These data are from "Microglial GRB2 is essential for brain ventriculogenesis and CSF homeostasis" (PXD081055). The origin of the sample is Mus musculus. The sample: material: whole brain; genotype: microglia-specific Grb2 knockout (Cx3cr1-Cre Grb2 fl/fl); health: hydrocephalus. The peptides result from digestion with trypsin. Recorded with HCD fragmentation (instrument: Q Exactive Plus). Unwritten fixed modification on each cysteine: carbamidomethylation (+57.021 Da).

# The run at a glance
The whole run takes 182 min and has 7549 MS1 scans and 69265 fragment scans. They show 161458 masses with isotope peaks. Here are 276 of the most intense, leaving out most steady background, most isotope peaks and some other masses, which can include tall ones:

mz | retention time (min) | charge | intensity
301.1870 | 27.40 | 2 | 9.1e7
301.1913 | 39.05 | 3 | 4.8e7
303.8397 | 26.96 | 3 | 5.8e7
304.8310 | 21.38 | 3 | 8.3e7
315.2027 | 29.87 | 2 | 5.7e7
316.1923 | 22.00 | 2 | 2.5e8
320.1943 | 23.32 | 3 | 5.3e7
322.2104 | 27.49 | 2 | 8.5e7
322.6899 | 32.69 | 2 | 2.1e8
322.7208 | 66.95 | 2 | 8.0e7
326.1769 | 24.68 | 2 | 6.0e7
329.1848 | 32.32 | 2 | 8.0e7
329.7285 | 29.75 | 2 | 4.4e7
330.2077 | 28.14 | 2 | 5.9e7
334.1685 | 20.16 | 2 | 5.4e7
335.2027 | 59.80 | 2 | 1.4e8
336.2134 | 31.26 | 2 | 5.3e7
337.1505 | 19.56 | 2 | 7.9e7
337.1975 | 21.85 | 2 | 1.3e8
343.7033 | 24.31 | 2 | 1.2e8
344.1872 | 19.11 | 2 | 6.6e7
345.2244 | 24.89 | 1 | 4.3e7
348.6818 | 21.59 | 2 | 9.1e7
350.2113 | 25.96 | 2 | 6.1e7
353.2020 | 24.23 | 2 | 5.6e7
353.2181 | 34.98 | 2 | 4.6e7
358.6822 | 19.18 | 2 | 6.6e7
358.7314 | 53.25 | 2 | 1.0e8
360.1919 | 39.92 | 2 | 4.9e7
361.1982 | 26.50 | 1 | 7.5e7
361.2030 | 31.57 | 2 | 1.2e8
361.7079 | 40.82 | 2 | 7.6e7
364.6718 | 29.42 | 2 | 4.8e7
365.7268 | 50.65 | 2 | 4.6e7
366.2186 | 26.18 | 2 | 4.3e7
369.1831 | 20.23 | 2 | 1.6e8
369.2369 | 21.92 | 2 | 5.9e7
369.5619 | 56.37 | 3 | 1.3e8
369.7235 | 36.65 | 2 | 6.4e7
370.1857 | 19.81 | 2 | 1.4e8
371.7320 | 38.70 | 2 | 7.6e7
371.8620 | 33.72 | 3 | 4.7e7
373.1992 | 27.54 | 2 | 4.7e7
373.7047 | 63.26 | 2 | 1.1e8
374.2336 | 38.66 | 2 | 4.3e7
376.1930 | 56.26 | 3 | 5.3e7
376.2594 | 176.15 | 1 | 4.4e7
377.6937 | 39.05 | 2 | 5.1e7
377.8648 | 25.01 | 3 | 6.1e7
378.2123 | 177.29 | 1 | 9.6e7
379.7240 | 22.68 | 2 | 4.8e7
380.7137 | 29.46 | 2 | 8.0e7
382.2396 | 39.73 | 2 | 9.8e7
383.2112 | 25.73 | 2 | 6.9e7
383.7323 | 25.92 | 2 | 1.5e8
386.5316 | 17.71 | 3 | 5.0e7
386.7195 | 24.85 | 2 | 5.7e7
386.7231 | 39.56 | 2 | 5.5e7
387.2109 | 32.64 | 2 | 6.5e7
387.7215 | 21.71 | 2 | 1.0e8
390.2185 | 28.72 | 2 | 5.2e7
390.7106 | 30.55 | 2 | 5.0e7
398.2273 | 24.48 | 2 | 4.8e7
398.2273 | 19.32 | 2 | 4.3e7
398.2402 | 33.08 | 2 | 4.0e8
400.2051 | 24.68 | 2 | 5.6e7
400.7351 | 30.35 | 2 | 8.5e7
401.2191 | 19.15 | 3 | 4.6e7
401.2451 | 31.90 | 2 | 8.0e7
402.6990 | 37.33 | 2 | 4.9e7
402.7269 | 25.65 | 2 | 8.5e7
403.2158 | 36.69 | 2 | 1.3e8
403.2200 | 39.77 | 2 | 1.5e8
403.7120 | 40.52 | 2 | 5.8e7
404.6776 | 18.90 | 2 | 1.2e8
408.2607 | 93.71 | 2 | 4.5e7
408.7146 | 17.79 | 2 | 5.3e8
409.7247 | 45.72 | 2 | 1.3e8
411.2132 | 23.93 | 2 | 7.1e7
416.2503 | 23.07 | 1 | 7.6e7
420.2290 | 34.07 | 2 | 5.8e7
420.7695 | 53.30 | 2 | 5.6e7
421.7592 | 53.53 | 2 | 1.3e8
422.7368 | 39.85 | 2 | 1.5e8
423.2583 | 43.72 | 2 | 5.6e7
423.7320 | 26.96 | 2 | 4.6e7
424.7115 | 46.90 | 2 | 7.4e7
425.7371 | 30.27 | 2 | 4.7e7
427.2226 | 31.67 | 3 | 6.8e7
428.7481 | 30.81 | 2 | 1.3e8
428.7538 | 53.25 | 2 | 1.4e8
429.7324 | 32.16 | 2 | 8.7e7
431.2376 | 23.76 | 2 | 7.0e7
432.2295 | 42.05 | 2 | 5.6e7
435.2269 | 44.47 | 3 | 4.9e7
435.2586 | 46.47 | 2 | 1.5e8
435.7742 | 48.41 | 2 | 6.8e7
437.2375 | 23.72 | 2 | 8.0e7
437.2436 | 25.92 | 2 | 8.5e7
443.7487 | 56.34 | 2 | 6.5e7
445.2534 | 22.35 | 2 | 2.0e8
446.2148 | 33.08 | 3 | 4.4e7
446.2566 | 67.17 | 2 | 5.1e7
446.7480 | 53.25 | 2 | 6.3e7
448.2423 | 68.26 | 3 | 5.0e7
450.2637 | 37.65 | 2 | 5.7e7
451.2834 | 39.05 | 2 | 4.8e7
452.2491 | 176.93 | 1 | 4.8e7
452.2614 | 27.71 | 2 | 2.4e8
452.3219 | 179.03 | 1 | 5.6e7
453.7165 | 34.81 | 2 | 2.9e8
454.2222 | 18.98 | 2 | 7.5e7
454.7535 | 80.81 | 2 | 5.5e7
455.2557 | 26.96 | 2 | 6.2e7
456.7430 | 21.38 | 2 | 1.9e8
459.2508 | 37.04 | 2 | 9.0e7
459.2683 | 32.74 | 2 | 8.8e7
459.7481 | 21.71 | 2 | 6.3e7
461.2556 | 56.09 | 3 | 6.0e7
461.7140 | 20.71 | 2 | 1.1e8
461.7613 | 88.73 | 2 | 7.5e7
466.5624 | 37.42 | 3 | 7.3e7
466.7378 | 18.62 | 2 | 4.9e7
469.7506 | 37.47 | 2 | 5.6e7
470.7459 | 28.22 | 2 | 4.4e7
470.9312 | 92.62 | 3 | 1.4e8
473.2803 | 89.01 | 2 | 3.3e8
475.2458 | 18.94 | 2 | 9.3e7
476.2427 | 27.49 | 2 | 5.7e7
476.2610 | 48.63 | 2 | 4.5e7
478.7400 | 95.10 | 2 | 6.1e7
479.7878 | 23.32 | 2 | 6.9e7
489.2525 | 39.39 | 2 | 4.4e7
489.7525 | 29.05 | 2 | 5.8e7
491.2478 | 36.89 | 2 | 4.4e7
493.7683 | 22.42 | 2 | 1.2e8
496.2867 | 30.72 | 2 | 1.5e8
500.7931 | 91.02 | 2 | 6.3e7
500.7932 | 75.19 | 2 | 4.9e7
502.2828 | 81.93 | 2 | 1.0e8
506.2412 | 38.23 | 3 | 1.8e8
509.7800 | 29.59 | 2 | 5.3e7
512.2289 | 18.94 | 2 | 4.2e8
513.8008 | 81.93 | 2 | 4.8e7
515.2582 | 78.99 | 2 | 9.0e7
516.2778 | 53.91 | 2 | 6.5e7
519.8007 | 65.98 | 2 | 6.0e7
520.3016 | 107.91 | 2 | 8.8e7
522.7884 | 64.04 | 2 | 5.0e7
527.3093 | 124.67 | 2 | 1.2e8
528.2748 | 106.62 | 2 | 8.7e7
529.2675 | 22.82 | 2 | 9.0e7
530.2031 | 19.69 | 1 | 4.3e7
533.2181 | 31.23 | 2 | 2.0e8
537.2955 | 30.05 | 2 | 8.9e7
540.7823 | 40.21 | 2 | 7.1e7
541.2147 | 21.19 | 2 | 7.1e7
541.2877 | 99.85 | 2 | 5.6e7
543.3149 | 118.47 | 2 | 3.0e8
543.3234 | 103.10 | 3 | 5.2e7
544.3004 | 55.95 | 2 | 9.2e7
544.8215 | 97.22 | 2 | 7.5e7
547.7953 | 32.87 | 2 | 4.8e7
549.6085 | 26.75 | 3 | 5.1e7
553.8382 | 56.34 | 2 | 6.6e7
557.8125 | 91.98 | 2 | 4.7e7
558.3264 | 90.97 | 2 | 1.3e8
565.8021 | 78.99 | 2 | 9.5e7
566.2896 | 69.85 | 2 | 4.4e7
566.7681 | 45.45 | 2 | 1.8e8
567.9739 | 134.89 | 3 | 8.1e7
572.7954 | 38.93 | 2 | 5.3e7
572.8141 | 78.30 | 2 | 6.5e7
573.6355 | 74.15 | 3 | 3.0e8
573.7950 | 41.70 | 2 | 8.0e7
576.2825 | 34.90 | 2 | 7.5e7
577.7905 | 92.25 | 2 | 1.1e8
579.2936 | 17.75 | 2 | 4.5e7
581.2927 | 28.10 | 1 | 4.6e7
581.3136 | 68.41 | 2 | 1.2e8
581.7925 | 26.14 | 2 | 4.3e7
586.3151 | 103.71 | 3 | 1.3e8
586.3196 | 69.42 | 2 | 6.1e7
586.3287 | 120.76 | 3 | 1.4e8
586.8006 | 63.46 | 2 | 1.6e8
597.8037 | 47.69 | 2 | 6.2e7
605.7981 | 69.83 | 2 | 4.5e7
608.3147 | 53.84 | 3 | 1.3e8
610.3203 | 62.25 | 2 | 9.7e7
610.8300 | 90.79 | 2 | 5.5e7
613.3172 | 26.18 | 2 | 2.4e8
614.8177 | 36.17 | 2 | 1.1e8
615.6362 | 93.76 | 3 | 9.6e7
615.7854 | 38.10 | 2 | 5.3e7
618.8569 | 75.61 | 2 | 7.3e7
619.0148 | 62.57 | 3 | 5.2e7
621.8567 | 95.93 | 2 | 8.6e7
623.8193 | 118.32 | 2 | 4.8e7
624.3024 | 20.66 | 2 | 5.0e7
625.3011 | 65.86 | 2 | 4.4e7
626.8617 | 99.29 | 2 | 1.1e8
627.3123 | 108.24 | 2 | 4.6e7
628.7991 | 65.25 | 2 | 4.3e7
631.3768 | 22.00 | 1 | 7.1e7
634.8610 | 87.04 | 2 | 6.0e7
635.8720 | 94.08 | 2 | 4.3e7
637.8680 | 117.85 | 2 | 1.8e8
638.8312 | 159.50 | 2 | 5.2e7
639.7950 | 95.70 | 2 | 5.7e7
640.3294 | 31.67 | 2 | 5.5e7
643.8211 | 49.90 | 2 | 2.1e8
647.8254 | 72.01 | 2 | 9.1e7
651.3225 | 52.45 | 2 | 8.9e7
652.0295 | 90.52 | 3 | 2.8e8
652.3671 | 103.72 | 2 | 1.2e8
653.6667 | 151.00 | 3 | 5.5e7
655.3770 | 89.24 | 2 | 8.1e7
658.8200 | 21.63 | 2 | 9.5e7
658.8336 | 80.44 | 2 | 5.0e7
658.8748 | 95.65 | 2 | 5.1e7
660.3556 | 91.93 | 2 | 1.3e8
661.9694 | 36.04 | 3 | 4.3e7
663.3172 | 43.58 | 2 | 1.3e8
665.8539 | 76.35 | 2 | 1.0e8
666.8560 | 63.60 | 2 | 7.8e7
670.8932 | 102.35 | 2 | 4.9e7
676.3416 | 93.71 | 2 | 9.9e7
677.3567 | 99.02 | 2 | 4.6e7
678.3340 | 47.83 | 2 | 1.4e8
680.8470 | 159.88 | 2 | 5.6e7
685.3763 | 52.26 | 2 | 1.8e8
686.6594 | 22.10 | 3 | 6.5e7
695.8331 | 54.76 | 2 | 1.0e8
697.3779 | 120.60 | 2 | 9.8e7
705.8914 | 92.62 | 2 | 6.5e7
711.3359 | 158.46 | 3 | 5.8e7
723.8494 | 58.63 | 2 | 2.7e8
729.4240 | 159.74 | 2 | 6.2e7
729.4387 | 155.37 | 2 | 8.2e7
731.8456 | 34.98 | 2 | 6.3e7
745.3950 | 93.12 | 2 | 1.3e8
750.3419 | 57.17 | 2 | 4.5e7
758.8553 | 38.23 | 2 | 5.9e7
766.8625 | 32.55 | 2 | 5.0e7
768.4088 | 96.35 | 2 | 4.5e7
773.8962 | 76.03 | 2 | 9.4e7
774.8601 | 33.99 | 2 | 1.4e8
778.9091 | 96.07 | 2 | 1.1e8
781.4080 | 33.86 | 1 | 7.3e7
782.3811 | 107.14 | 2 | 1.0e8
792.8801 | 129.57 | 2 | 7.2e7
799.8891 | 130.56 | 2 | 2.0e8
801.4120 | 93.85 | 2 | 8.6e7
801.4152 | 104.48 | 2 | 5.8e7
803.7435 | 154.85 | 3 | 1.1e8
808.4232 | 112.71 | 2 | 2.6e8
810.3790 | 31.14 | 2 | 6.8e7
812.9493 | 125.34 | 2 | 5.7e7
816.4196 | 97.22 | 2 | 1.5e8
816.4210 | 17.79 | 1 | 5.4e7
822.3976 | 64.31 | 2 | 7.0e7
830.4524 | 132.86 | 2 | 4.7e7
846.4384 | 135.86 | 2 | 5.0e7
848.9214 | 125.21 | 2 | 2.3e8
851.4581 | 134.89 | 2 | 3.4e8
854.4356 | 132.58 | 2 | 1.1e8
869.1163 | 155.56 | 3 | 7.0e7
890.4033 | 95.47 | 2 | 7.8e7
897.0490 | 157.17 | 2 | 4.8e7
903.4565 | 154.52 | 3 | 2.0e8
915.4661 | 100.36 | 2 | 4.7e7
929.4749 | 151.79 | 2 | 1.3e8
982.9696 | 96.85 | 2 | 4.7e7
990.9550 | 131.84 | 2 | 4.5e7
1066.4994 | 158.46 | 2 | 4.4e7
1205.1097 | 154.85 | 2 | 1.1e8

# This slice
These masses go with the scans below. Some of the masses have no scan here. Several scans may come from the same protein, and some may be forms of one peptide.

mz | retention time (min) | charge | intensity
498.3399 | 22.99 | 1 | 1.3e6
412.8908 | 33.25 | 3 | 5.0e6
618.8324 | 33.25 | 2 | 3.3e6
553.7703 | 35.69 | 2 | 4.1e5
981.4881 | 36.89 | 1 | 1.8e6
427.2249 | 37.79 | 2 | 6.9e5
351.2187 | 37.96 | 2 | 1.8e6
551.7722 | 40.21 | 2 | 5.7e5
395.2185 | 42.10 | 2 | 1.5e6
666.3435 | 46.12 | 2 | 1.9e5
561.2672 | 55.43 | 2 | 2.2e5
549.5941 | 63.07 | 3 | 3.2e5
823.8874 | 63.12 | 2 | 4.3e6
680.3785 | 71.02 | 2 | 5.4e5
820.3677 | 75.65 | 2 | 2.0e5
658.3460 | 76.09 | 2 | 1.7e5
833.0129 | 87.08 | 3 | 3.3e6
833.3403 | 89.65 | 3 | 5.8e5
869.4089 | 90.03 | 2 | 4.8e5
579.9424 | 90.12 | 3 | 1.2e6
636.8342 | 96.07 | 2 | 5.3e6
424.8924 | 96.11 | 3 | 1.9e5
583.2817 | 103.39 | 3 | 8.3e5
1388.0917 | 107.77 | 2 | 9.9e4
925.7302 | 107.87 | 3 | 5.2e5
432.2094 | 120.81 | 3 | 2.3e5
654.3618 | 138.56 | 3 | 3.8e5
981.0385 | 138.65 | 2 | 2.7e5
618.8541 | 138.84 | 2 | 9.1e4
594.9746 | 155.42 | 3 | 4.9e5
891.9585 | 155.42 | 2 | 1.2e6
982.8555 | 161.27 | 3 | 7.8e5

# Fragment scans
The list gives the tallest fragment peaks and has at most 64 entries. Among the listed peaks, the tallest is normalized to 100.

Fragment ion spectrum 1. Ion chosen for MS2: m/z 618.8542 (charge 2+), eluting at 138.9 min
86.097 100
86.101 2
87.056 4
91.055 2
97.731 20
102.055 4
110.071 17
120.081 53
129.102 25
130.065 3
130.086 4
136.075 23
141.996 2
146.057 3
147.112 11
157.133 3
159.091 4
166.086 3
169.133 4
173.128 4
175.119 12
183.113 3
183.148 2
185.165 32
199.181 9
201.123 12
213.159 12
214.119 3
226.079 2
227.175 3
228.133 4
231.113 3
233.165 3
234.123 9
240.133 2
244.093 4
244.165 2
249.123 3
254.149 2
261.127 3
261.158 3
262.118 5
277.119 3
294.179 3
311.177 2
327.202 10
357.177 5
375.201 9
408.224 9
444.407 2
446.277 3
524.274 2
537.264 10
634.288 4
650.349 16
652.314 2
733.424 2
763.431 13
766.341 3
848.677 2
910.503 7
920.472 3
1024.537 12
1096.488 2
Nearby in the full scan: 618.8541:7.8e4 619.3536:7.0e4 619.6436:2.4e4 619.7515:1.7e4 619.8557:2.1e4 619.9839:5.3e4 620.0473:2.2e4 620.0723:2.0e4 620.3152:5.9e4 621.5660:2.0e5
Call: VLNFLIENFK
Confidence: confident
Ion assignments:
ion	m/z
y(1)	147.112
y(2)	294.179
y(3)	408.224
y(4)	537.264
y(5)	650.349
y(6)	763.431
y(7)	910.503
y(8)	1024.537
b(2)	213.159
b(3)	327.202
y(1)-H2O	129.102
y(1)-NH3	130.086
a(2)	185.165
internal-LI-CO	199.181
internal-LI	227.175
internal-LN	228.133
internal-FL-CO	233.165
internal-NF-CO	234.123
internal-EN	244.093
internal-FL	261.158
internal-NF	262.118
internal-IEN	357.177
internal-LNF	375.201
L/I immonium	86.097
N immonium	87.056
E immonium	102.055
F immonium	120.081

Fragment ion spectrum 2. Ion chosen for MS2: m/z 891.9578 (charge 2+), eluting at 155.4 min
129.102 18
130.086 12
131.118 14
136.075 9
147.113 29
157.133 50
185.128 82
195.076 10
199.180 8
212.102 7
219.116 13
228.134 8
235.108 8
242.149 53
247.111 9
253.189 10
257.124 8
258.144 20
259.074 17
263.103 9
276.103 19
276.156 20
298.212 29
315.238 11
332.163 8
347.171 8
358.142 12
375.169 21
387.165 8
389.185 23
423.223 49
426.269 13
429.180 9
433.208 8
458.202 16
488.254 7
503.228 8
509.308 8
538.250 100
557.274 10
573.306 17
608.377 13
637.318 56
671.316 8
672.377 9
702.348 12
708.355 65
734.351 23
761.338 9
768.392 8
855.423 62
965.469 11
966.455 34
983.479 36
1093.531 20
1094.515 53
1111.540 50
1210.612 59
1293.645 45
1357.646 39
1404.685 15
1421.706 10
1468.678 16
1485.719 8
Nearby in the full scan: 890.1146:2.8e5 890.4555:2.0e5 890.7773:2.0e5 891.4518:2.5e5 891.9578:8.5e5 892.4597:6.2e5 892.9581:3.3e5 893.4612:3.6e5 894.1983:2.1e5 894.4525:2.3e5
Call: ALLQM[+15.9949]VQQFAVDFEK
Confidence: confident
Ion assignments:
ion	m/z
y(1)	147.113
y(2)	276.156
y(3)	423.223
y(4)	538.250
y(5)	637.318
y(6)	708.355
y(7)	855.423
y(8)	983.479
y(9)	1111.540
y(10)	1210.612
y(11)	1357.646
b(2)	185.128
b(3)	298.212
b(4)	426.269
b(5)	573.306
b(6)	672.377
y(1)-H2O	129.102
y(1)-NH3	130.086
y(2)-H2O	258.144
y(8)-H2O	965.469
y(8)-NH3	966.455
y(9)-H2O	1093.531
y(9)-NH3	1094.515
y(11)-CH4SO	1293.645
y(12)-CH4SO	1421.706
y(12)-NH3	1468.678
y(12)-H2O²⁺	734.351
b(5)-CH4SO	509.308
b(6)-CH4SO	608.377
a(2)	157.133
internal-M[+15.9949]V-CO	219.116
internal-VQ	228.134
internal-DF-CO	235.108
internal-LQ	242.149
internal-M[+15.9949]V	247.111
internal-QQ	257.124
internal-DF	263.103
internal-QM[+15.9949]	276.103
internal-QFA	347.171
internal-QM[+15.9949]V	375.169
internal-LQM[+15.9949]	389.185
internal-FAVD	433.208
internal-LQM[+15.9949]V	488.254
internal-QM[+15.9949]VQ	503.228

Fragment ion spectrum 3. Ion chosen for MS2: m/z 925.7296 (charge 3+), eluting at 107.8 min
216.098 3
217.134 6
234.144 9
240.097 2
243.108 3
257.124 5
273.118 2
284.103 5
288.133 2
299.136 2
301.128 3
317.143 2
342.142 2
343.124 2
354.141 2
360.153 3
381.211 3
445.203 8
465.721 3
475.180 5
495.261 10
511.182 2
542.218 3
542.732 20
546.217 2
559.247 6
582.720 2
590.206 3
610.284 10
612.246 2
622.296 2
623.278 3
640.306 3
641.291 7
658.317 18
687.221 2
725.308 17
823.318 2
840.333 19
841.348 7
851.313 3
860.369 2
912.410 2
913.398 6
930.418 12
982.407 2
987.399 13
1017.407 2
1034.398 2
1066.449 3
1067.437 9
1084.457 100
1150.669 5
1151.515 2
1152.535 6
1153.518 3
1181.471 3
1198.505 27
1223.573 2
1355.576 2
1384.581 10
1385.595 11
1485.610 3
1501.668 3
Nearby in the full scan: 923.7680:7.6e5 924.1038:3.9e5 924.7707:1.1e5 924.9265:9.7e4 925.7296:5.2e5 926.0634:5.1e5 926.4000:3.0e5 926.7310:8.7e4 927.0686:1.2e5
Call: TSQQNVSNASEGSTWNPFDDDNFSK
Confidence: confident
Ion assignments:
ion	m/z
y(2)	234.144
y(3)	381.211
y(4)	495.261
y(5)	610.284
y(6)	725.308
y(7)	840.333
y(8)	987.399
y(9)	1084.457
y(9)²⁺	542.732
y(10)	1198.505
y(11)	1384.581
y(12)	1485.610
b(3)	317.143
b(4)	445.203
b(5)	559.247
b(6)	658.317
b(9)	930.418
y(7)-NH3	823.318
y(9)-H2O	1066.449
y(9)-NH3	1067.437
y(10)-NH3	1181.471
b(3)-H2O	299.136
b(5)-NH3	542.218
b(6)-H2O	640.306
b(6)-NH3	641.291
b(9)-H2O	912.410
b(9)-NH3	913.398
internal-SQ	216.098
internal-QN	243.108
internal-QQ	257.124
internal-SNA	273.118
internal-TW	288.133
internal-WN	301.128
internal-PFD	360.153
internal-PFDD	475.180
internal-PFDDD	590.206
y(11) iso1	1385.595

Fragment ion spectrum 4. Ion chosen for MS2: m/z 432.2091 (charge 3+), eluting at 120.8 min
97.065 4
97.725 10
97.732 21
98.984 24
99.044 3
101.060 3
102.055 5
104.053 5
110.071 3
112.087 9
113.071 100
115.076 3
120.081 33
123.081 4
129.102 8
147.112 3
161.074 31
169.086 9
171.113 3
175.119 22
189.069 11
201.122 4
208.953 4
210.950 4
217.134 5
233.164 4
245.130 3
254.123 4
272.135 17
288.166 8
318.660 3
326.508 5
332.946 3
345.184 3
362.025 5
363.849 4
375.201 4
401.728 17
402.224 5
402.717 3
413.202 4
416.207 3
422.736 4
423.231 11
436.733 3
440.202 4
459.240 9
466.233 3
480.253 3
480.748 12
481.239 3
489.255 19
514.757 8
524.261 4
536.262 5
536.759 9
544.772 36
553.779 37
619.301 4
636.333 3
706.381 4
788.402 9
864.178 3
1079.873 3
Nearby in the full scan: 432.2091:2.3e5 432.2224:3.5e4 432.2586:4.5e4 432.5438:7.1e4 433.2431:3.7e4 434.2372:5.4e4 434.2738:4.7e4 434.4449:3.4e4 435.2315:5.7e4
Call: unknown

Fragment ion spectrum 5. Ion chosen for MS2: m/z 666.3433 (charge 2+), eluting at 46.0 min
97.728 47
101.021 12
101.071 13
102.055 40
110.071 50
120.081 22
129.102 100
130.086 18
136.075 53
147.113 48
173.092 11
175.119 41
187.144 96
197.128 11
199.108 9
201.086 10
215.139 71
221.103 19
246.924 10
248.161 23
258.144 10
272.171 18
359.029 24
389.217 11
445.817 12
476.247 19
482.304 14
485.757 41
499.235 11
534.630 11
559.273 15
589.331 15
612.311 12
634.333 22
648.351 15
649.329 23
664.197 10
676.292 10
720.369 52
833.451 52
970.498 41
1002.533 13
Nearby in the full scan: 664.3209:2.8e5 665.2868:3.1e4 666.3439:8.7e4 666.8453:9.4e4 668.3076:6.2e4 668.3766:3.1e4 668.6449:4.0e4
Call: TIM[+15.9949]HLMINNTK
Confidence: confident
Ion assignments:
ion	m/z
y(1)	147.113
y(2)	248.161
y(4)	476.247
y(5)	589.331
y(6)	720.369
y(7)	833.451
y(8)²⁺	485.757
y(9)²⁺	559.273
b(2)	215.139
b(4)	499.235
b(5)	612.311
b(8)	970.498
y(1)-H2O	129.102
y(1)-NH3	130.086
b(2)-H2O	197.128
a(2)	187.144
H immonium	110.071

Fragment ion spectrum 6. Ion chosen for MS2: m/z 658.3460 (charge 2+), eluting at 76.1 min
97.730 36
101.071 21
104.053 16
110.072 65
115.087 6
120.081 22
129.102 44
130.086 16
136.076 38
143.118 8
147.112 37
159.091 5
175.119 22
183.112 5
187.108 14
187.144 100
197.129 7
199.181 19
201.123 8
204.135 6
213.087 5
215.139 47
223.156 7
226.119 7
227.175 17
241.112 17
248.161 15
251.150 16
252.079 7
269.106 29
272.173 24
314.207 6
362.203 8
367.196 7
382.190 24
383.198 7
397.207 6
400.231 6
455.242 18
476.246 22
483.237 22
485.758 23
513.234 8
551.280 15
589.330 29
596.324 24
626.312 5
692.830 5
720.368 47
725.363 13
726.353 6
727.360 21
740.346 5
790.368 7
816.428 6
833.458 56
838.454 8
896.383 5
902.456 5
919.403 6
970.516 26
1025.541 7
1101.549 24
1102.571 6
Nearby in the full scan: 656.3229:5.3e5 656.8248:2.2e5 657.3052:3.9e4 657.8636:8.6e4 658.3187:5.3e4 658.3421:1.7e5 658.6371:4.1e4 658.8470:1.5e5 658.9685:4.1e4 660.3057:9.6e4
Compared with scan 5, this peptide measures about 15.99 Da lighter. Recurring here: scan 5's b(2), y(1), y(2), y(4), y(5), y(6), y(7) and y(8)²⁺. Shifted by that mass, divided by the ion's charge: scan 5's b(4) to 483.237, b(5) to 596.324, y(9)²⁺ to 551.280.
Call: TIMHLMINNTK
Confidence: confident
Ion assignments:
ion	m/z
y(1)	147.112
y(2)	248.161
y(3)	362.203
y(4)	476.246
y(5)	589.330
y(6)	720.368
y(7)	833.458
y(8)	970.516
y(8)²⁺	485.758
y(9)	1101.549
y(9)²⁺	551.280
b(2)	215.139
b(4)	483.237
b(5)	596.324
b(6)	727.360
y(1)-H2O	129.102
y(1)-NH3	130.086
y(7)-NH3	816.428
b(2)-H2O	197.129
a(2)	187.144
a(4)	455.242
internal-HL-CO	223.156
internal-MH-CO	241.112
internal-HL	251.150
internal-MH	269.106
internal-IMH	382.190
internal-MHLM	513.234
M immonium	104.053
H immonium	110.072

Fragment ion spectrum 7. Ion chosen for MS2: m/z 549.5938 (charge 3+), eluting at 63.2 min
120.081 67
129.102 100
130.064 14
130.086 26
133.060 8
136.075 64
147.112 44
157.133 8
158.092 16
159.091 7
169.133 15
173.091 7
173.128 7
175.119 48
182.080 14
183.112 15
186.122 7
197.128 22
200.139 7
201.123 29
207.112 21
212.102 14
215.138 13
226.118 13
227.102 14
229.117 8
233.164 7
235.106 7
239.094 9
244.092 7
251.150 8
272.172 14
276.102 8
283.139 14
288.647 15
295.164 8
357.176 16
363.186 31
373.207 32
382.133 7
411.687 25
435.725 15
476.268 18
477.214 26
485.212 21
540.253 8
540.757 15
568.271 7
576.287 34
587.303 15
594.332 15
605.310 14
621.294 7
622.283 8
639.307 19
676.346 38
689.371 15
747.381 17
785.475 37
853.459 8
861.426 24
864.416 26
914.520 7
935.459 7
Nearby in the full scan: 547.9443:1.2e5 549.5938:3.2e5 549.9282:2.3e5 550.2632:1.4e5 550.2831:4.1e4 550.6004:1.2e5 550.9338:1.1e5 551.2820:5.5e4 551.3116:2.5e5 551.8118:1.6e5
Call: QDLPNAM[+15.9949]NAAEITDK
Confidence: confident
Ion assignments:
ion	m/z
y(1)	147.112
y(3)	363.186
y(4)	476.268
y(5)	605.310
y(6)	676.346
y(7)	747.381
y(8)	861.426
y(10)²⁺	540.253
b(2)	244.092
b(3)	357.176
b(5)	568.271
b(6)	639.307
y(1)-H2O	129.102
y(1)-NH3	130.086
y(3)-H2O²⁺	173.091
y(5)-H2O	587.303
b(6)-H2O	621.294
b(6)-NH3	622.283
internal-PNA	283.139

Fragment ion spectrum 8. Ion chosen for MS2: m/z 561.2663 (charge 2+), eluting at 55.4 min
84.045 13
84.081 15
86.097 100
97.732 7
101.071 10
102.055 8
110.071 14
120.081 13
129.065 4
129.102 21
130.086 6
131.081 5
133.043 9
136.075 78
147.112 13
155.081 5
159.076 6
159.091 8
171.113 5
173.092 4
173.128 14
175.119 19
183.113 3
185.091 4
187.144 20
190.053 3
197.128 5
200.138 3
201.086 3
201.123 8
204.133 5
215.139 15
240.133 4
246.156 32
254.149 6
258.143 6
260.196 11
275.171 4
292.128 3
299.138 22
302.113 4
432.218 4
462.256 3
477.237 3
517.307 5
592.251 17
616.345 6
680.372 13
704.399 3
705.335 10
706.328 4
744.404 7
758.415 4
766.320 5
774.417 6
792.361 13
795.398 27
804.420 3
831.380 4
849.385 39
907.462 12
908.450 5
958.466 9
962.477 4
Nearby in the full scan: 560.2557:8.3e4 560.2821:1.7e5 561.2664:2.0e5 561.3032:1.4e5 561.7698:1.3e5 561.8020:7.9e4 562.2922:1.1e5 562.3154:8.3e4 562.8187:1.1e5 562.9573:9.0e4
Call: YYDYQTLR
Confidence: fairly confident
Ion assignments:
ion	m/z
y(1)	175.119
y(4)	517.307
y(5)	680.372
y(6)	795.398
y(7)	958.466
a(2)	299.138
Q-NH3 immonium	84.045
L/I immonium	86.097
Q immonium	101.071
Y immonium	136.075

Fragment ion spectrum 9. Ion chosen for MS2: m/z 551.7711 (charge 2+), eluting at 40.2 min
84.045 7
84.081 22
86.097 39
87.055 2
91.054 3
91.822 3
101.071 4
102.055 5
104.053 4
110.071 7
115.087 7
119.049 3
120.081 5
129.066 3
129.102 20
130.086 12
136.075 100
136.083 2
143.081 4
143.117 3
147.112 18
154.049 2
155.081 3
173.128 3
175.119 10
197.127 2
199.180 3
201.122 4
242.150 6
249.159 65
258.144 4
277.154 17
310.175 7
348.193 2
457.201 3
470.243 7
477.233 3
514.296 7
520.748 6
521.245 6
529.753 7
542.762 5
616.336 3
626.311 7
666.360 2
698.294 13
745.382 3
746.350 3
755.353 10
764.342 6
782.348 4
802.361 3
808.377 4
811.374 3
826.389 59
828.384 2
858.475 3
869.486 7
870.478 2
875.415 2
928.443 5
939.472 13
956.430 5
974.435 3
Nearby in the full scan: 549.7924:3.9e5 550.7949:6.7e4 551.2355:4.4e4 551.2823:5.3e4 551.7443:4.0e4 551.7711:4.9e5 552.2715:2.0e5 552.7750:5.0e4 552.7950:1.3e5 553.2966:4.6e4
Call: YLAEVATGEK + a sodium ion in place of a proton (+21.982 Da) (site open)
Confidence: fairly confident
Ion assignments:
ion	m/z
y(1)	147.112
y(6)	626.311
y(7)	755.353
y(8)	826.389
y(9)	939.472
y(9)²⁺	470.243
b(2)	277.154
b(3)	348.193
b(4)	477.233
b(9)	956.430
y(1)-H2O	129.102
y(1)-NH3	130.086
y(8)-H2O	808.377
a(2)	249.159
prec-H2O²⁺	542.762
E-H2O immonium	84.045
K-NH3 immonium	84.081
L/I immonium	86.097
E immonium	102.055
Y immonium	136.075

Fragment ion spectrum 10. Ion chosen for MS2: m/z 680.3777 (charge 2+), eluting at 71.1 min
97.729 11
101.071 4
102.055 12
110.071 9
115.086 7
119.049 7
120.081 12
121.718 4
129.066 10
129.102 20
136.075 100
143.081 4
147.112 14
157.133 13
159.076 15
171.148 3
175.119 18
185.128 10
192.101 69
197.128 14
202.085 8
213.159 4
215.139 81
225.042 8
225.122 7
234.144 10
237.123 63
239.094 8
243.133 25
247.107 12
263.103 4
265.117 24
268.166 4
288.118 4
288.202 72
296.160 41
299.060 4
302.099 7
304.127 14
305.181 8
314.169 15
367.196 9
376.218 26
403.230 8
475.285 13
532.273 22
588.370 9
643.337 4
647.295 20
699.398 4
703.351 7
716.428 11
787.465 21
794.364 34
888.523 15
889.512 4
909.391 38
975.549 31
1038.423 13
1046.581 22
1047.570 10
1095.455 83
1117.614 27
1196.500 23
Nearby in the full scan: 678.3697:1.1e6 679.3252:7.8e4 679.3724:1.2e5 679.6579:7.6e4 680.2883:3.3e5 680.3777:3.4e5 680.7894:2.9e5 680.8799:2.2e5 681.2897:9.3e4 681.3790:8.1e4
Call: EIAASTAQLVAASK
Confidence: confident
Ion assignments:
ion	m/z
y(1)	147.112
y(2)	234.144
y(3)	305.181
y(4)	376.218
y(5)	475.285
y(6)	588.370
y(7)	716.428
y(8)	787.465
y(10)	975.549
y(11)	1046.581
y(12)	1117.614
b(2)	243.133
b(3)	314.169
y(1)-H2O	129.102
y(7)-NH3	699.398
b(2)-H2O	225.122
b(3)-H2O	296.160
b(4)-H2O	367.196
a(1)	102.055
a(2)	215.139
Q immonium	101.071
Likely co-fragmented peptide: YTGEDFDEDLR/2 at m/z 680.29, with y(1) 175.119, b(2) 265.117, y(2) 288.202, y(3) 403.230, y(4) 532.273, y(5) 647.295, y(6) 794.364, y(7) 909.391, y(9) 1095.455, y(10) 1196.500

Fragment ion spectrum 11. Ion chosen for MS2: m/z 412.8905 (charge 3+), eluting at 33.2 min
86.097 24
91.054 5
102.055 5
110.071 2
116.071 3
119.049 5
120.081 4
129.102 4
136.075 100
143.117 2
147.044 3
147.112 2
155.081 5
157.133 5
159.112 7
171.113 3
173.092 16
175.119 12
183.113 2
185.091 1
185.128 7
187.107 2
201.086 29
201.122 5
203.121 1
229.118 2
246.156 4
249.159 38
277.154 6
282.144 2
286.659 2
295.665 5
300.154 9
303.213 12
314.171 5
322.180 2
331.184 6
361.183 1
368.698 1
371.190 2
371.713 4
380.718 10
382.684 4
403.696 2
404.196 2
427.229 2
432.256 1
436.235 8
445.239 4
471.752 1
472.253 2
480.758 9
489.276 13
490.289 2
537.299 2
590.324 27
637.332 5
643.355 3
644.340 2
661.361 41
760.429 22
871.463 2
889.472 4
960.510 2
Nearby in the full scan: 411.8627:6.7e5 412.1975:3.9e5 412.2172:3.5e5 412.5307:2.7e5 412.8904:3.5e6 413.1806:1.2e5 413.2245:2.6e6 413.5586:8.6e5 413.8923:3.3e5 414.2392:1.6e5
Compared with scan 9, this peptide measures about 134.12 Da heavier. The peaks in common include that scan's b(2). Shifted by that mass, divided by the ion's charge: scan 9's y(6) to 760.429 (y(7) here), y(7) to 889.472 (y(8) here), y(8) to 960.510 (y(9) here), y(9)²⁺ to 537.299 (y(10)²⁺ here).
Call: YLAEVATGEKR
Confidence: confident
Ion assignments:
ion	m/z
y(1)	175.119
y(2)	303.213
y(3)	432.256
y(4)	489.276
y(5)	590.324
y(5)²⁺	295.665
y(6)	661.361
y(6)²⁺	331.184
y(7)	760.429
y(7)²⁺	380.718
y(8)	889.472
y(8)²⁺	445.239
y(9)	960.510
y(9)²⁺	480.758
y(10)²⁺	537.299
b(2)	277.154
y(4)-NH3	472.253
y(5)-H2O²⁺	286.659
y(6)-H2O	643.355
y(6)-NH3	644.340
y(6)-H2O²⁺	322.180
y(7)-H2O²⁺	371.713
y(8)-H2O	871.463
y(8)-H2O²⁺	436.235
y(9)-H2O²⁺	471.752
a(2)	249.159
internal-VA-CO	143.117
internal-AT-H2O	155.081
internal-LA-CO	157.133
internal-VA	171.113
internal-AT	173.092
internal-LA	185.128
internal-AE	201.086
internal-EV-CO	201.122
internal-EV	229.118
internal-AEV-H2O	282.144
internal-AEV	300.154
internal-LAE	314.171
internal-AEVA	371.190
L/I immonium	86.097
E immonium	102.055
Y immonium	136.075

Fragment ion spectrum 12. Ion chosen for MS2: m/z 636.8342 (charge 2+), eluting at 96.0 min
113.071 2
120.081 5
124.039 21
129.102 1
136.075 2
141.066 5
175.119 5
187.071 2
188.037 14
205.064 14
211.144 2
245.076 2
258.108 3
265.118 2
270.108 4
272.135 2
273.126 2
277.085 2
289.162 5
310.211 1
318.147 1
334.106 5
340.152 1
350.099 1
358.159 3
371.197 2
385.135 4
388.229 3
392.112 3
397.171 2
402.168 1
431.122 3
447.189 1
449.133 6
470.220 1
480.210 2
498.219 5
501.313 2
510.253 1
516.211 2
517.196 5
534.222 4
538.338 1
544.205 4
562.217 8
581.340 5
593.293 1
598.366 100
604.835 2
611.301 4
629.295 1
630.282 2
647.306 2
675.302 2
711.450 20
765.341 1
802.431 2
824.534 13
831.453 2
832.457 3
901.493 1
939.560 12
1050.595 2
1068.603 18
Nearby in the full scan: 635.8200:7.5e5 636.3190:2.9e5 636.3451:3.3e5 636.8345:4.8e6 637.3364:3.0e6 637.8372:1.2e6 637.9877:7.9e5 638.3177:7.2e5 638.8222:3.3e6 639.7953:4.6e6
Call: GM[+15.9949]EDLIPLVNR
Confidence: confident
Ion assignments:
ion	m/z
y(1)	175.119
y(2)	289.162
y(3)	388.229
y(4)	501.313
y(5)	598.366
y(6)	711.450
y(7)	824.534
y(8)	939.560
y(9)	1068.603
b(2)	205.064
b(3)	334.106
b(4)	449.133
b(5)	562.217
b(6)	675.302
y(2)-NH3	272.135
y(5)-NH3	581.340
y(9)-H2O	1050.595
b(2)-CH4SO	141.066
b(3)-CH4SO	270.108
b(4)-CH4SO	385.135
b(4)-H2O	431.122
b(5)-CH4SO	498.219
b(5)-H2O	544.205
b(6)-CH4SO	611.301
a(5)	534.222
a(6)	647.306
prec-CH4SO²⁺	604.835
internal-IP	211.144
internal-ED	245.076
internal-M[+15.9949]E	277.085
internal-PLV	310.211
internal-EDL-H2O	340.152
internal-EDL	358.159
internal-M[+15.9949]ED	392.112

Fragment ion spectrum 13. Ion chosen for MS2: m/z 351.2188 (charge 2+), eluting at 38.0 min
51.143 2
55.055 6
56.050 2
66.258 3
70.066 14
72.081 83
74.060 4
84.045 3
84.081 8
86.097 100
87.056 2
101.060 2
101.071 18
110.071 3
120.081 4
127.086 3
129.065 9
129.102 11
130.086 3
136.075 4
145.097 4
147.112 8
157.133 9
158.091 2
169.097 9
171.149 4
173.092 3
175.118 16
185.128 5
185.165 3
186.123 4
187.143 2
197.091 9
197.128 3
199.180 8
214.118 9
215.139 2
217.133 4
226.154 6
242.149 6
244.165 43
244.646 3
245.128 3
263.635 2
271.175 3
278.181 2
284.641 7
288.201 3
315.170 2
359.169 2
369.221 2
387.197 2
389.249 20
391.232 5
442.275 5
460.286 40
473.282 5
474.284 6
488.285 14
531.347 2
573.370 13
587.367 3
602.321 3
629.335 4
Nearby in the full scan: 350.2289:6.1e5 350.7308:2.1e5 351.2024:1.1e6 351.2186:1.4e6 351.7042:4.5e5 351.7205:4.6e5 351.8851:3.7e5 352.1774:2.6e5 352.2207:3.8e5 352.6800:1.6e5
Call: GALATLR
Confidence: confident
Ion assignments:
ion	m/z
y(1)	175.118
y(2)	288.201
y(3)	389.249
y(4)	460.286
y(5)	573.370
b(2)	129.065
b(3)	242.149
y(1)-NH3	158.091
y(2)-NH3	271.175
y(4)-H2O	442.275
y(5)-H2O²⁺	278.181
a(2)	101.071
internal-AT-CO	145.097
internal-AL-CO	157.133
internal-AT	173.092
internal-AL	185.128
internal-TL-CO	187.143
internal-TL-H2O	197.128
internal-TL	215.139
T immonium	74.060
L/I immonium	86.097

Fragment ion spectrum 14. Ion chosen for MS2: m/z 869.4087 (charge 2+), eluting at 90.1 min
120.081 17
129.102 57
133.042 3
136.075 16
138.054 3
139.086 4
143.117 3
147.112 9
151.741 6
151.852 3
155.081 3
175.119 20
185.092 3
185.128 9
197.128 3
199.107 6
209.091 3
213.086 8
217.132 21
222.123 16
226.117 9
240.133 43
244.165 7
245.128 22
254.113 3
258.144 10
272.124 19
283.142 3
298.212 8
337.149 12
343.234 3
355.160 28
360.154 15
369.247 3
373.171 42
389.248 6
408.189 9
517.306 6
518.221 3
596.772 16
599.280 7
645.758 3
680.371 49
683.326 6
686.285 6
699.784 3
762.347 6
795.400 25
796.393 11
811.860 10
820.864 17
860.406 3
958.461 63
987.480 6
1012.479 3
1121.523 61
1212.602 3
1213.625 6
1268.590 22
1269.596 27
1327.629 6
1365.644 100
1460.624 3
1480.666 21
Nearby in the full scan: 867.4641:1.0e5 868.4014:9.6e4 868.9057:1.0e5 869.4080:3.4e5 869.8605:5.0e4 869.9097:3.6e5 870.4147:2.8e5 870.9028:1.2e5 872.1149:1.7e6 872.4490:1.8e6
Compared with scan 8, this peptide measures about 616.28 Da heavier. The peaks in common include scan 8's y(1), y(4), y(5), y(6) and y(7).
Call: EKDPFYYDYQTLR
Confidence: confident
Ion assignments:
ion	m/z
y(1)	175.119
y(3)	389.248
y(4)	517.306
y(5)	680.371
y(6)	795.400
y(7)	958.461
y(8)	1121.523
y(9)	1268.590
y(10)	1365.644
y(10)²⁺	683.326
y(11)	1480.666
b(2)	258.144
b(3)	373.171
b(2)-H2O	240.133
b(3)-H2O	355.160
b(5)-H2O	599.280
b(6)-H2O	762.347
prec-H2O²⁺	860.406
internal-DP-CO	185.092
internal-DP	213.086
internal-PF-CO	217.132
internal-PF	245.128
internal-DPF	360.154
internal-PFY	408.189
internal-PFYYD	686.285
F immonium	120.081
Y immonium	136.075
y(9) iso1	1269.596

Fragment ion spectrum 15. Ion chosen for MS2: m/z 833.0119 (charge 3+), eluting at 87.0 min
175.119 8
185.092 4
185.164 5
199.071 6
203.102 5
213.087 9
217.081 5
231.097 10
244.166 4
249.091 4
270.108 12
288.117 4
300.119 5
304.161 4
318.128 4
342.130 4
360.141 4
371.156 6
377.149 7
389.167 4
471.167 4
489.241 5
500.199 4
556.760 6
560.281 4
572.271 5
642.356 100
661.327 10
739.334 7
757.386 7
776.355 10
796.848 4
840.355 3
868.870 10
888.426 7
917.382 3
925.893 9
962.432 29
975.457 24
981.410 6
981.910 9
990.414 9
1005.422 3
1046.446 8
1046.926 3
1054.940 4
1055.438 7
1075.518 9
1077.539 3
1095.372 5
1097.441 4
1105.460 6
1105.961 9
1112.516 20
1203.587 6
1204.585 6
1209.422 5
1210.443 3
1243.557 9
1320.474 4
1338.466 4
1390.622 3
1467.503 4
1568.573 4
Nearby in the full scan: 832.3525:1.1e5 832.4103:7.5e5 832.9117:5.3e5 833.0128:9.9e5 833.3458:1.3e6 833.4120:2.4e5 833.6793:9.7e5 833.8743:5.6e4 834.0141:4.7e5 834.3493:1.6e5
Call: ASETEENGSDSFMHSMDPQLER
Confidence: confident
Ion assignments:
ion	m/z
y(1)	175.119
y(2)	304.161
y(5)	642.356
y(6)	757.386
y(7)	888.426
y(8)	975.457
y(9)	1112.516
y(9)²⁺	556.760
y(10)	1243.557
y(11)	1390.622
y(12)²⁺	739.334
y(13)²⁺	796.848
y(14)²⁺	840.355
y(15)²⁺	868.870
y(16)²⁺	925.893
y(17)²⁺	990.414
y(18)²⁺	1054.940
y(19)²⁺	1105.460
b(3)	288.117
b(4)	389.167
b(20)²⁺	1097.441
y(16)-NH3²⁺	917.382
y(17)-H2O²⁺	981.410
y(17)-NH3²⁺	981.910
b(3)-H2O	270.108
b(4)-H2O	371.156
b(5)-H2O	500.199
internal-DP-CO	185.092
internal-SE-H2O	199.071
internal-ET-CO	203.102
internal-DP	213.087
internal-SE	217.081
internal-ET	231.097
internal-SET-H2O	300.119
internal-SET	318.128
internal-ETE-H2O	342.130
internal-ETE	360.141
internal-HSMD	471.167
y(18)²⁺ iso1	1055.438
y(19)²⁺ iso1	1105.961
Likely co-fragmented peptide: LVTM[+15.9949]QIWDTAGQER/2 at m/z 832.41, with y(4) 489.241, y(5) 560.281, y(6) 661.327, y(7) 776.355, y(8) 962.432, y(9) 1075.518

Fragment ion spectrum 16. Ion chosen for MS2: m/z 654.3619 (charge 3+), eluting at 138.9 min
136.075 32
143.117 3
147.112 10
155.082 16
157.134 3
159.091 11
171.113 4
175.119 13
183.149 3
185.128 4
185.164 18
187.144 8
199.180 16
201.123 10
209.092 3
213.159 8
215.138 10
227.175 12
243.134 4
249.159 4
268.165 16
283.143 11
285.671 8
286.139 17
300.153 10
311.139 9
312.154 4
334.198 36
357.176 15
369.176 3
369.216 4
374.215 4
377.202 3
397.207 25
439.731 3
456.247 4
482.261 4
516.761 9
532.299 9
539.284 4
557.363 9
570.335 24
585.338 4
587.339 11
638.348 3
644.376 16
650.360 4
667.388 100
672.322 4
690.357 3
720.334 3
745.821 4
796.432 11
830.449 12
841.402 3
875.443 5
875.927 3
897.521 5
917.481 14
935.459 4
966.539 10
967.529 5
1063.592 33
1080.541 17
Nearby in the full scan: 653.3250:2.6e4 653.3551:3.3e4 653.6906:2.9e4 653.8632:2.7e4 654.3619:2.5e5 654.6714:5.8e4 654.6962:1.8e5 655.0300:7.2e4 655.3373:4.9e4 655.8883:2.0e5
Call: ADVAVESLIPGLEPPVAQR
Confidence: confident
Ion assignments:
ion	m/z
y(1)	175.119
y(3)	374.215
y(5)	570.335
y(5)²⁺	285.671
y(6)	667.388
y(6)²⁺	334.198
y(7)	796.432
y(9)	966.539
y(10)	1063.592
y(10)²⁺	532.299
b(3)	286.139
b(4)	357.176
b(5)	456.247
b(7)	672.322
y(6)-NH3	650.360
internal-VA-CO	143.117
internal-PG	155.082
internal-VA	171.113
internal-LI-CO	199.180
internal-SL	201.123
internal-LE-CO	215.138
internal-LI	227.175
internal-LE	243.134
internal-IPG	268.165
internal-AVE	300.153
internal-PGLE	397.207

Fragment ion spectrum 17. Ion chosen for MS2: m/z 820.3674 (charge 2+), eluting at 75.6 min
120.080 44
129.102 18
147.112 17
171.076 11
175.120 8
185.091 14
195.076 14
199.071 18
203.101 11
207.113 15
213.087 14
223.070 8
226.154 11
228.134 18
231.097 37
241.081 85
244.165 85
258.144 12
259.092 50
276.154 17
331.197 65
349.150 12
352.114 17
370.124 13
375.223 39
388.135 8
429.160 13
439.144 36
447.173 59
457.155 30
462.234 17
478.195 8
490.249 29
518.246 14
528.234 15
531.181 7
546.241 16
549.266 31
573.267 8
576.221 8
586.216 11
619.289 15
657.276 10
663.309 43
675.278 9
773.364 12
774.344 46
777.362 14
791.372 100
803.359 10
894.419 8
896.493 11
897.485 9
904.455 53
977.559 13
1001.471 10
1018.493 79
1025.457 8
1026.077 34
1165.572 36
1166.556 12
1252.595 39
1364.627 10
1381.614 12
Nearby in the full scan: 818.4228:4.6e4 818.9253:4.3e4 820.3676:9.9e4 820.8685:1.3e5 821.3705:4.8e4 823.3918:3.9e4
Call: EEESFNIQNSMSPK
Confidence: confident
Ion assignments:
ion	m/z
y(1)	147.112
y(2)	244.165
y(3)	331.197
y(4)	462.234
y(5)	549.266
y(6)	663.309
y(7)	791.372
y(8)	904.455
y(9)	1018.493
y(10)	1165.572
y(11)	1252.595
b(2)	259.092
b(3)	388.135
y(1)-H2O	129.102
y(2)-H2O	226.154
y(7)-H2O	773.364
y(7)-NH3	774.344
y(9)-NH3	1001.471
y(12)-NH3	1364.627
b(2)-H2O	241.081
b(3)-H2O	370.124
b(4)-H2O	457.155
a(2)	231.097
internal-SP	185.091
internal-NI	228.134
internal-SFN	349.150
internal-ESFN	478.195
F immonium	120.080

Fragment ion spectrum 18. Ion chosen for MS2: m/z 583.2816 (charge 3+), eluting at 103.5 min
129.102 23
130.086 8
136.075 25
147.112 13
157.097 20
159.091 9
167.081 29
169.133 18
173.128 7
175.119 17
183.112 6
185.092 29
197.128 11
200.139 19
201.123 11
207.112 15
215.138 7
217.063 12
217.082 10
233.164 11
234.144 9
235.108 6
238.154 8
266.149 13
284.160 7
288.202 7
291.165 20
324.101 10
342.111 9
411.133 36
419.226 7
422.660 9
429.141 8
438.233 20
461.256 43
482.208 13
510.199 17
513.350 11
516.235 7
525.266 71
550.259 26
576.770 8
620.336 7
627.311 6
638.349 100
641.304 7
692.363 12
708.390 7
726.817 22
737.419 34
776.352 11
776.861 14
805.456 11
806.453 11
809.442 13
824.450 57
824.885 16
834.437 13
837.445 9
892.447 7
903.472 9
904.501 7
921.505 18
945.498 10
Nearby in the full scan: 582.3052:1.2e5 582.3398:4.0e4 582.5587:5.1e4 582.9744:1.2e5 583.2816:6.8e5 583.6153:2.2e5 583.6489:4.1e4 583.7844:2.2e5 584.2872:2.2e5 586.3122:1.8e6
Call: VPVGDQPPDIEFQIR with a calcium ion in place of two protons (+37.947 Da) (unlocalised)
Confidence: tentative
Ion assignments:
ion	m/z
y(1)	175.119
y(2)	288.202
y(5)	692.363
y(6)	805.456
y(9)²⁺	576.770
y(12)²⁺	726.817
y(13)²⁺	776.352
y(14)²⁺	824.885
y(14)³⁺	550.259
b(2)	197.128
a(2)	169.133
y(13)²⁺ iso1	776.861

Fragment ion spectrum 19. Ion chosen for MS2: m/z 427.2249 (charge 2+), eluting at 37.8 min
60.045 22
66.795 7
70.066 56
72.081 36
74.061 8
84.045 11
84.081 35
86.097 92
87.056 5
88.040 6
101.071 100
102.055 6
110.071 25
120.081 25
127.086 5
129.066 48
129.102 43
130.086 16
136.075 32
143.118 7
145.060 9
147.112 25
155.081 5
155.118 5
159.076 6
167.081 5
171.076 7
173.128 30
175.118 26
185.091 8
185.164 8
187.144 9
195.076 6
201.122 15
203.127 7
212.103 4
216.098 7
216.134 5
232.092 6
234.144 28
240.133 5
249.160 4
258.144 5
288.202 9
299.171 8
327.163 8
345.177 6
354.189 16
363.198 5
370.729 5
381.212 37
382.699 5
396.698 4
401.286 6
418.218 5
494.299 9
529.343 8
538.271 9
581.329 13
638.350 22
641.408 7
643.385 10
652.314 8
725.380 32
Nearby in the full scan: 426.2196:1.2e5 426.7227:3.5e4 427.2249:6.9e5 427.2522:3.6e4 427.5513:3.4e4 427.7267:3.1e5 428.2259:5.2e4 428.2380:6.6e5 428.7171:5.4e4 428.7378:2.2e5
Call: GASGSIFSK
Confidence: confident
Ion assignments:
ion	m/z
y(1)	147.112
y(2)	234.144
y(3)	381.212
y(4)	494.299
y(5)	581.329
y(6)	638.350
y(7)	725.380
y(7)²⁺	363.198
b(2)	129.066
b(3)	216.098
y(1)-H2O	129.102
y(1)-NH3	130.086
y(2)-H2O	216.134
y(7)-H2O²⁺	354.189
a(2)	101.071
prec-H2O²⁺	418.218
internal-SG	145.060
internal-AS	159.076
internal-SI-CO	173.128
internal-SI	201.122
internal-SGS	232.092
internal-GSI-H2O	240.133
internal-GSI	258.144
internal-SGSI	345.177
S immonium	60.045
K-NH3 immonium	84.081
L/I immonium	86.097
F immonium	120.081

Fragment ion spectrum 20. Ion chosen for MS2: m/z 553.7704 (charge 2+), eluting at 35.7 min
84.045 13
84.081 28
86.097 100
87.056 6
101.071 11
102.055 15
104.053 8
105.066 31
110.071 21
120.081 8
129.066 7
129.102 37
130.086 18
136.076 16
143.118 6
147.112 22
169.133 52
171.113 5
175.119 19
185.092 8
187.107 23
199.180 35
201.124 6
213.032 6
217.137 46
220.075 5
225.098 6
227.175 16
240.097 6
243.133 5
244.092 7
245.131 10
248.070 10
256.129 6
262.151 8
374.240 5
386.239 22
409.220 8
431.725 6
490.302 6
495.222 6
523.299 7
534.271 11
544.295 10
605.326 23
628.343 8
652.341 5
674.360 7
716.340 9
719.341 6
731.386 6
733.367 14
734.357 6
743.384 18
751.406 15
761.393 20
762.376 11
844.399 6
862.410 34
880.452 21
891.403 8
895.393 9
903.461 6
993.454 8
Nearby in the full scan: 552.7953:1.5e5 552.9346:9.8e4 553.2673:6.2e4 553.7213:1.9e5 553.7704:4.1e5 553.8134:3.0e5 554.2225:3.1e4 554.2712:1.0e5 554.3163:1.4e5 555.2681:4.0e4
Call: LMEQACNIK
Confidence: confident
Ion assignments:
ion	m/z
y(1)	147.112
y(3)	374.240
y(4)	534.271
y(6)	733.367
y(7)	862.410
y(8)	993.454
b(2)	245.131
y(1)-H2O	129.102
y(1)-NH3	130.086
y(6)-NH3	716.340
y(7)-H2O	844.399
a(2)	217.137
E-H2O immonium	84.045
K-NH3 immonium	84.081
L/I immonium	86.097
N immonium	87.056
Q immonium	101.071
E immonium	102.055
M immonium	104.053

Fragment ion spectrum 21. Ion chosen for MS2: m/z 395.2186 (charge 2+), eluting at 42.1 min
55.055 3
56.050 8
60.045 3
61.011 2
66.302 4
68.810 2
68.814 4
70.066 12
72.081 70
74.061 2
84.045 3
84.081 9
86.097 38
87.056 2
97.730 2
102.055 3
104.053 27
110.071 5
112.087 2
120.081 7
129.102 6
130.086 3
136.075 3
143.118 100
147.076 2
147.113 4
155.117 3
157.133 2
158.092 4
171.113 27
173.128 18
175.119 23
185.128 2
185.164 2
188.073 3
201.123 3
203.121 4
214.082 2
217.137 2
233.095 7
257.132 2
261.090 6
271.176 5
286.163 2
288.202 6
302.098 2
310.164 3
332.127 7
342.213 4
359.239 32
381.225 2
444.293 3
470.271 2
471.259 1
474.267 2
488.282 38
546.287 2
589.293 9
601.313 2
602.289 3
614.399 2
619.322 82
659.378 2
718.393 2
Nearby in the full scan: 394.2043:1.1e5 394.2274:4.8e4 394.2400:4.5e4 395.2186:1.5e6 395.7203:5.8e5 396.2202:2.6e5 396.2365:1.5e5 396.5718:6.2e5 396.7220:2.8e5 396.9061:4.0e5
Call: AVMEALR
Confidence: confident
Ion assignments:
ion	m/z
y(1)	175.119
y(2)	288.202
y(3)	359.239
y(4)	488.282
y(5)	619.322
y(5)²⁺	310.164
y(6)	718.393
b(2)	171.113
y(1)-NH3	158.092
y(2)-NH3	271.176
y(3)-NH3	342.213
y(4)-H2O	470.271
y(4)-NH3	471.259
y(5)-H2O	601.313
y(5)-NH3	602.289
a(2)	143.118
internal-AL-CO	157.133
internal-AL	185.128
internal-ME-CO	233.095
internal-ME	261.090
internal-MEA	332.127
V immonium	72.081
E-H2O immonium	84.045
L/I immonium	86.097
E immonium	102.055
M immonium	104.053
R-NH3 immonium	112.087

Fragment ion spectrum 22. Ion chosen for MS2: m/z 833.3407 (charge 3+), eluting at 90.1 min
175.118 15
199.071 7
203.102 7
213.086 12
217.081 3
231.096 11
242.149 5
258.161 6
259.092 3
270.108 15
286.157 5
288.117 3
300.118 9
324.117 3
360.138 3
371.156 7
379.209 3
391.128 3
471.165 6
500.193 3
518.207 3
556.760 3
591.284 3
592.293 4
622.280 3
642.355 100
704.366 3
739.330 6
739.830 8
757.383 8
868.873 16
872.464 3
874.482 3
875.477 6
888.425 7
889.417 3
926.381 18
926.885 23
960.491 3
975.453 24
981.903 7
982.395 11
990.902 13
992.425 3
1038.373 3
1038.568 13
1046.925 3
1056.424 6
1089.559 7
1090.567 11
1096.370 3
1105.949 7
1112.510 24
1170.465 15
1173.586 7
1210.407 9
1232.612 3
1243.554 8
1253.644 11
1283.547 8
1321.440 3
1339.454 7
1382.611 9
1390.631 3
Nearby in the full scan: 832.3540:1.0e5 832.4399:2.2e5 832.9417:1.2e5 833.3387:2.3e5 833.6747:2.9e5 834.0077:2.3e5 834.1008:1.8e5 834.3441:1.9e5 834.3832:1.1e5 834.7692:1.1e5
Compared with scan 15, this peptide measures about 0.99 Da heavier. Recurring here: scan 15's y(7), y(8), y(9), y(9)²⁺, y(10), y(11), y(12)²⁺ and y(15)²⁺. Shifted by that mass, divided by the ion's charge: that scan's y(16)²⁺ to 926.381, y(17)²⁺ to 990.902, y(19)²⁺ to 1105.949.
Call: ASETEEN[+0.9840]GSDSFMHSMDPQLER
Confidence: confident
Ion assignments:
ion	m/z
y(1)	175.118
y(5)	642.355
y(6)	757.383
y(7)	888.425
y(8)	975.453
y(9)	1112.510
y(9)²⁺	556.760
y(10)	1243.554
y(10)²⁺	622.280
y(11)	1390.631
y(12)²⁺	739.330
y(15)²⁺	868.873
y(16)²⁺	926.381
y(17)²⁺	990.902
y(19)²⁺	1105.949
y(20)²⁺	1170.465
b(3)	288.117
b(5)	518.207
y(17)-H2O²⁺	981.903
y(17)-NH3²⁺	982.395
b(3)-H2O	270.108
b(4)-H2O	371.156
b(5)-H2O	500.193
internal-SE-H2O	199.071
internal-ET-CO	203.102
internal-DP	213.086
internal-SE	217.081
internal-ET	231.096
internal-QL	242.149
internal-EE	259.092
internal-ETE	360.138
internal-HSMD	471.165
y(12)²⁺ iso1	739.830
y(16)²⁺ iso1	926.885

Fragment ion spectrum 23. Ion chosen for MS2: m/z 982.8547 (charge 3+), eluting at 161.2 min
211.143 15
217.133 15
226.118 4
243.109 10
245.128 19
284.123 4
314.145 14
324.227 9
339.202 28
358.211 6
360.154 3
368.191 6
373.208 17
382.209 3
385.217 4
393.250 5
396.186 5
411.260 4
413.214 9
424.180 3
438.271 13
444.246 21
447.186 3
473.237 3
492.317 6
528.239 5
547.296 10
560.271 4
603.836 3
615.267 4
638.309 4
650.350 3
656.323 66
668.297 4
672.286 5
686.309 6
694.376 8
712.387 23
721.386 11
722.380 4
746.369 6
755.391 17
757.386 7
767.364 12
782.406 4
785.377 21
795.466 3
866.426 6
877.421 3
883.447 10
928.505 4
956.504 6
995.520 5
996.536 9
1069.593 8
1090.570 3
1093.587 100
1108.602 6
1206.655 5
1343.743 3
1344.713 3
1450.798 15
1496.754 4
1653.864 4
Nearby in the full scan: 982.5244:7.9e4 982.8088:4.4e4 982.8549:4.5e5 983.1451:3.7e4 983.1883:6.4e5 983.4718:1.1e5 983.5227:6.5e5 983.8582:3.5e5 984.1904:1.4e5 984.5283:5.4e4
Call: GGQAVDSGIPLLSVSDPFIPLQVPDAPEK
Confidence: confident
Ion assignments:
ion	m/z
y(3)	373.208
y(4)	444.246
y(6)	656.323
y(7)	755.391
y(8)	883.447
y(9)	996.536
y(10)	1093.587
y(10)²⁺	547.296
y(11)	1206.655
y(11)²⁺	603.836
y(13)	1450.798
b(3)	243.109
b(4)	314.145
b(5)	413.214
b(6)	528.239
b(7)	615.267
b(8)	672.286
b(9)	785.377
b(11)	995.520
b(12)	1108.602
b(16)	1496.754
y(6)-H2O	638.309
y(8)-NH3	866.426
b(5)-NH3	396.186
b(9)-H2O	767.364
b(12)-H2O	1090.570
a(5)	385.217
a(9)	757.386
internal-IP	211.143
internal-PF-CO	217.133
internal-PF	245.128
internal-PDA	284.123
internal-IPL	324.227
internal-PLQ	339.202
internal-PFI	358.211
internal-DPF	360.154
internal-PLLS	411.260
internal-PLQV	438.271
internal-SDPF	447.186
internal-DPFI	473.237
internal-PLQVPD	650.350

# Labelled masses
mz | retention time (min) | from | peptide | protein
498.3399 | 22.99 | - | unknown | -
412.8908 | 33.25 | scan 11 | YLAEVATGEKR | Ywhag
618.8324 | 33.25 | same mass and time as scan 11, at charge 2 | YLAEVATGEKR | Ywhag
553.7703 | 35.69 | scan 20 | LMEQACNIK | Rabgap1l
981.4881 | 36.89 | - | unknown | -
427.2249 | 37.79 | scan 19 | GASGSIFSK | Mark2
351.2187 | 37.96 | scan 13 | GALATLR | Lrpprc
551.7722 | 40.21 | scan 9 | YLAEVATGEK with a sodium ion in place of a proton (+21.982 Da); the site is not settled | Ywhag
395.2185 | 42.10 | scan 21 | AVMEALR | Lrpprc
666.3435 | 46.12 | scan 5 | TIM[+15.9949]HLMINNTK | Dnm1 (or a close relative)
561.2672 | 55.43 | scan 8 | YYDYQTLR | Fxyd6
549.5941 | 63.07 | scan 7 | QDLPNAM[+15.9949]NAAEITDK | Arf1 (or a close relative)
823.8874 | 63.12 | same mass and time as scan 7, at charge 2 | QDLPNAM[+15.9949]NAAEITDK | Arf1 (or a close relative)
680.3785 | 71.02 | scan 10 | EIAASTAQLVAASK | Hip1r (or a close relative)
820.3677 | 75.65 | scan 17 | EEESFNIQNSMSPK | Cspg5
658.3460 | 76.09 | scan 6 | TIMHLMINNTK | Dnm1 (or a close relative)
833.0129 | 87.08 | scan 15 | ASETEENGSDSFMHSMDPQLER | Dnm1
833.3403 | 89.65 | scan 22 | ASETEEN[+0.9840]GSDSFMHSMDPQLER | Dnm1
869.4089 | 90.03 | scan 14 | EKDPFYYDYQTLR | Fxyd6
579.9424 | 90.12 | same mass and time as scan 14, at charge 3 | EKDPFYYDYQTLR | Fxyd6
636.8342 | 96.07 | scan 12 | GM[+15.9949]EDLIPLVNR | Dnm1
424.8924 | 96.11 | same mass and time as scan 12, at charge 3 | GM[+15.9949]EDLIPLVNR | Dnm1
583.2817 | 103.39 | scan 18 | VPVGDQPPDIEFQIR, carrying a calcium ion in place of two protons (+37.947 Da) at an undetermined site (only a guess) | Dnm1, if the peptide is right
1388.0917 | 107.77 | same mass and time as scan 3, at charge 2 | TSQQNVSNASEGSTWNPFDDDNFSK | Aak1
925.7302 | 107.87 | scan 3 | TSQQNVSNASEGSTWNPFDDDNFSK | Aak1
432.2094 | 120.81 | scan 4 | unknown | -
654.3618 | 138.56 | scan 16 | ADVAVESLIPGLEPPVAQR | Aak1
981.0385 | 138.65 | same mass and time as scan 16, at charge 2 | ADVAVESLIPGLEPPVAQR | Aak1
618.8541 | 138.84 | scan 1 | VLNFLIENFK | Vps39
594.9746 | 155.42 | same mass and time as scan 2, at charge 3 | ALLQM[+15.9949]VQQFAVDFEK | Dnm1 (or a close relative)
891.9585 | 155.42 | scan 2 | ALLQM[+15.9949]VQQFAVDFEK | Dnm1 (or a close relative)
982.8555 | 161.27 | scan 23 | GGQAVDSGIPLLSVSDPFIPLQVPDAPEK | Aak1

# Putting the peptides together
- Scans 2, 5, 6, 12, 15 and 22: 4 peptides of Dynamin-1 (Dnm1, P39053). These scans cover residues 5-15, 328-342, 636-657 and 684-694 of its 867 residues. 2 of the peptides could also come from a close relative. Scan 18 may belong here too.
- Scans 3, 16 and 23: 3 peptides of AP2-associated protein kinase 1 (Aak1, Q3UHJ0). These scans cover residues 679-703, 760-788 and 823-841 of its 959 residues.
- Scans 8 and 14: 2 peptides of FXYD domain-containing ion transport regulator 6 (Fxyd6, Q9D164). These scans cover residues 25-37 of its 94 residues.
- Scans 9 and 11: 2 peptides of 14-3-3 protein gamma (Ywhag, P61982). These scans cover residues 133-143 of its 247 residues.
- Scans 13 and 21: 2 peptides of Leucine-rich PPR motif-containing protein, mitochondrial (Lrpprc, Q6PB66). These scans cover residues 424-430 and 1121-1127 of its 1392 residues.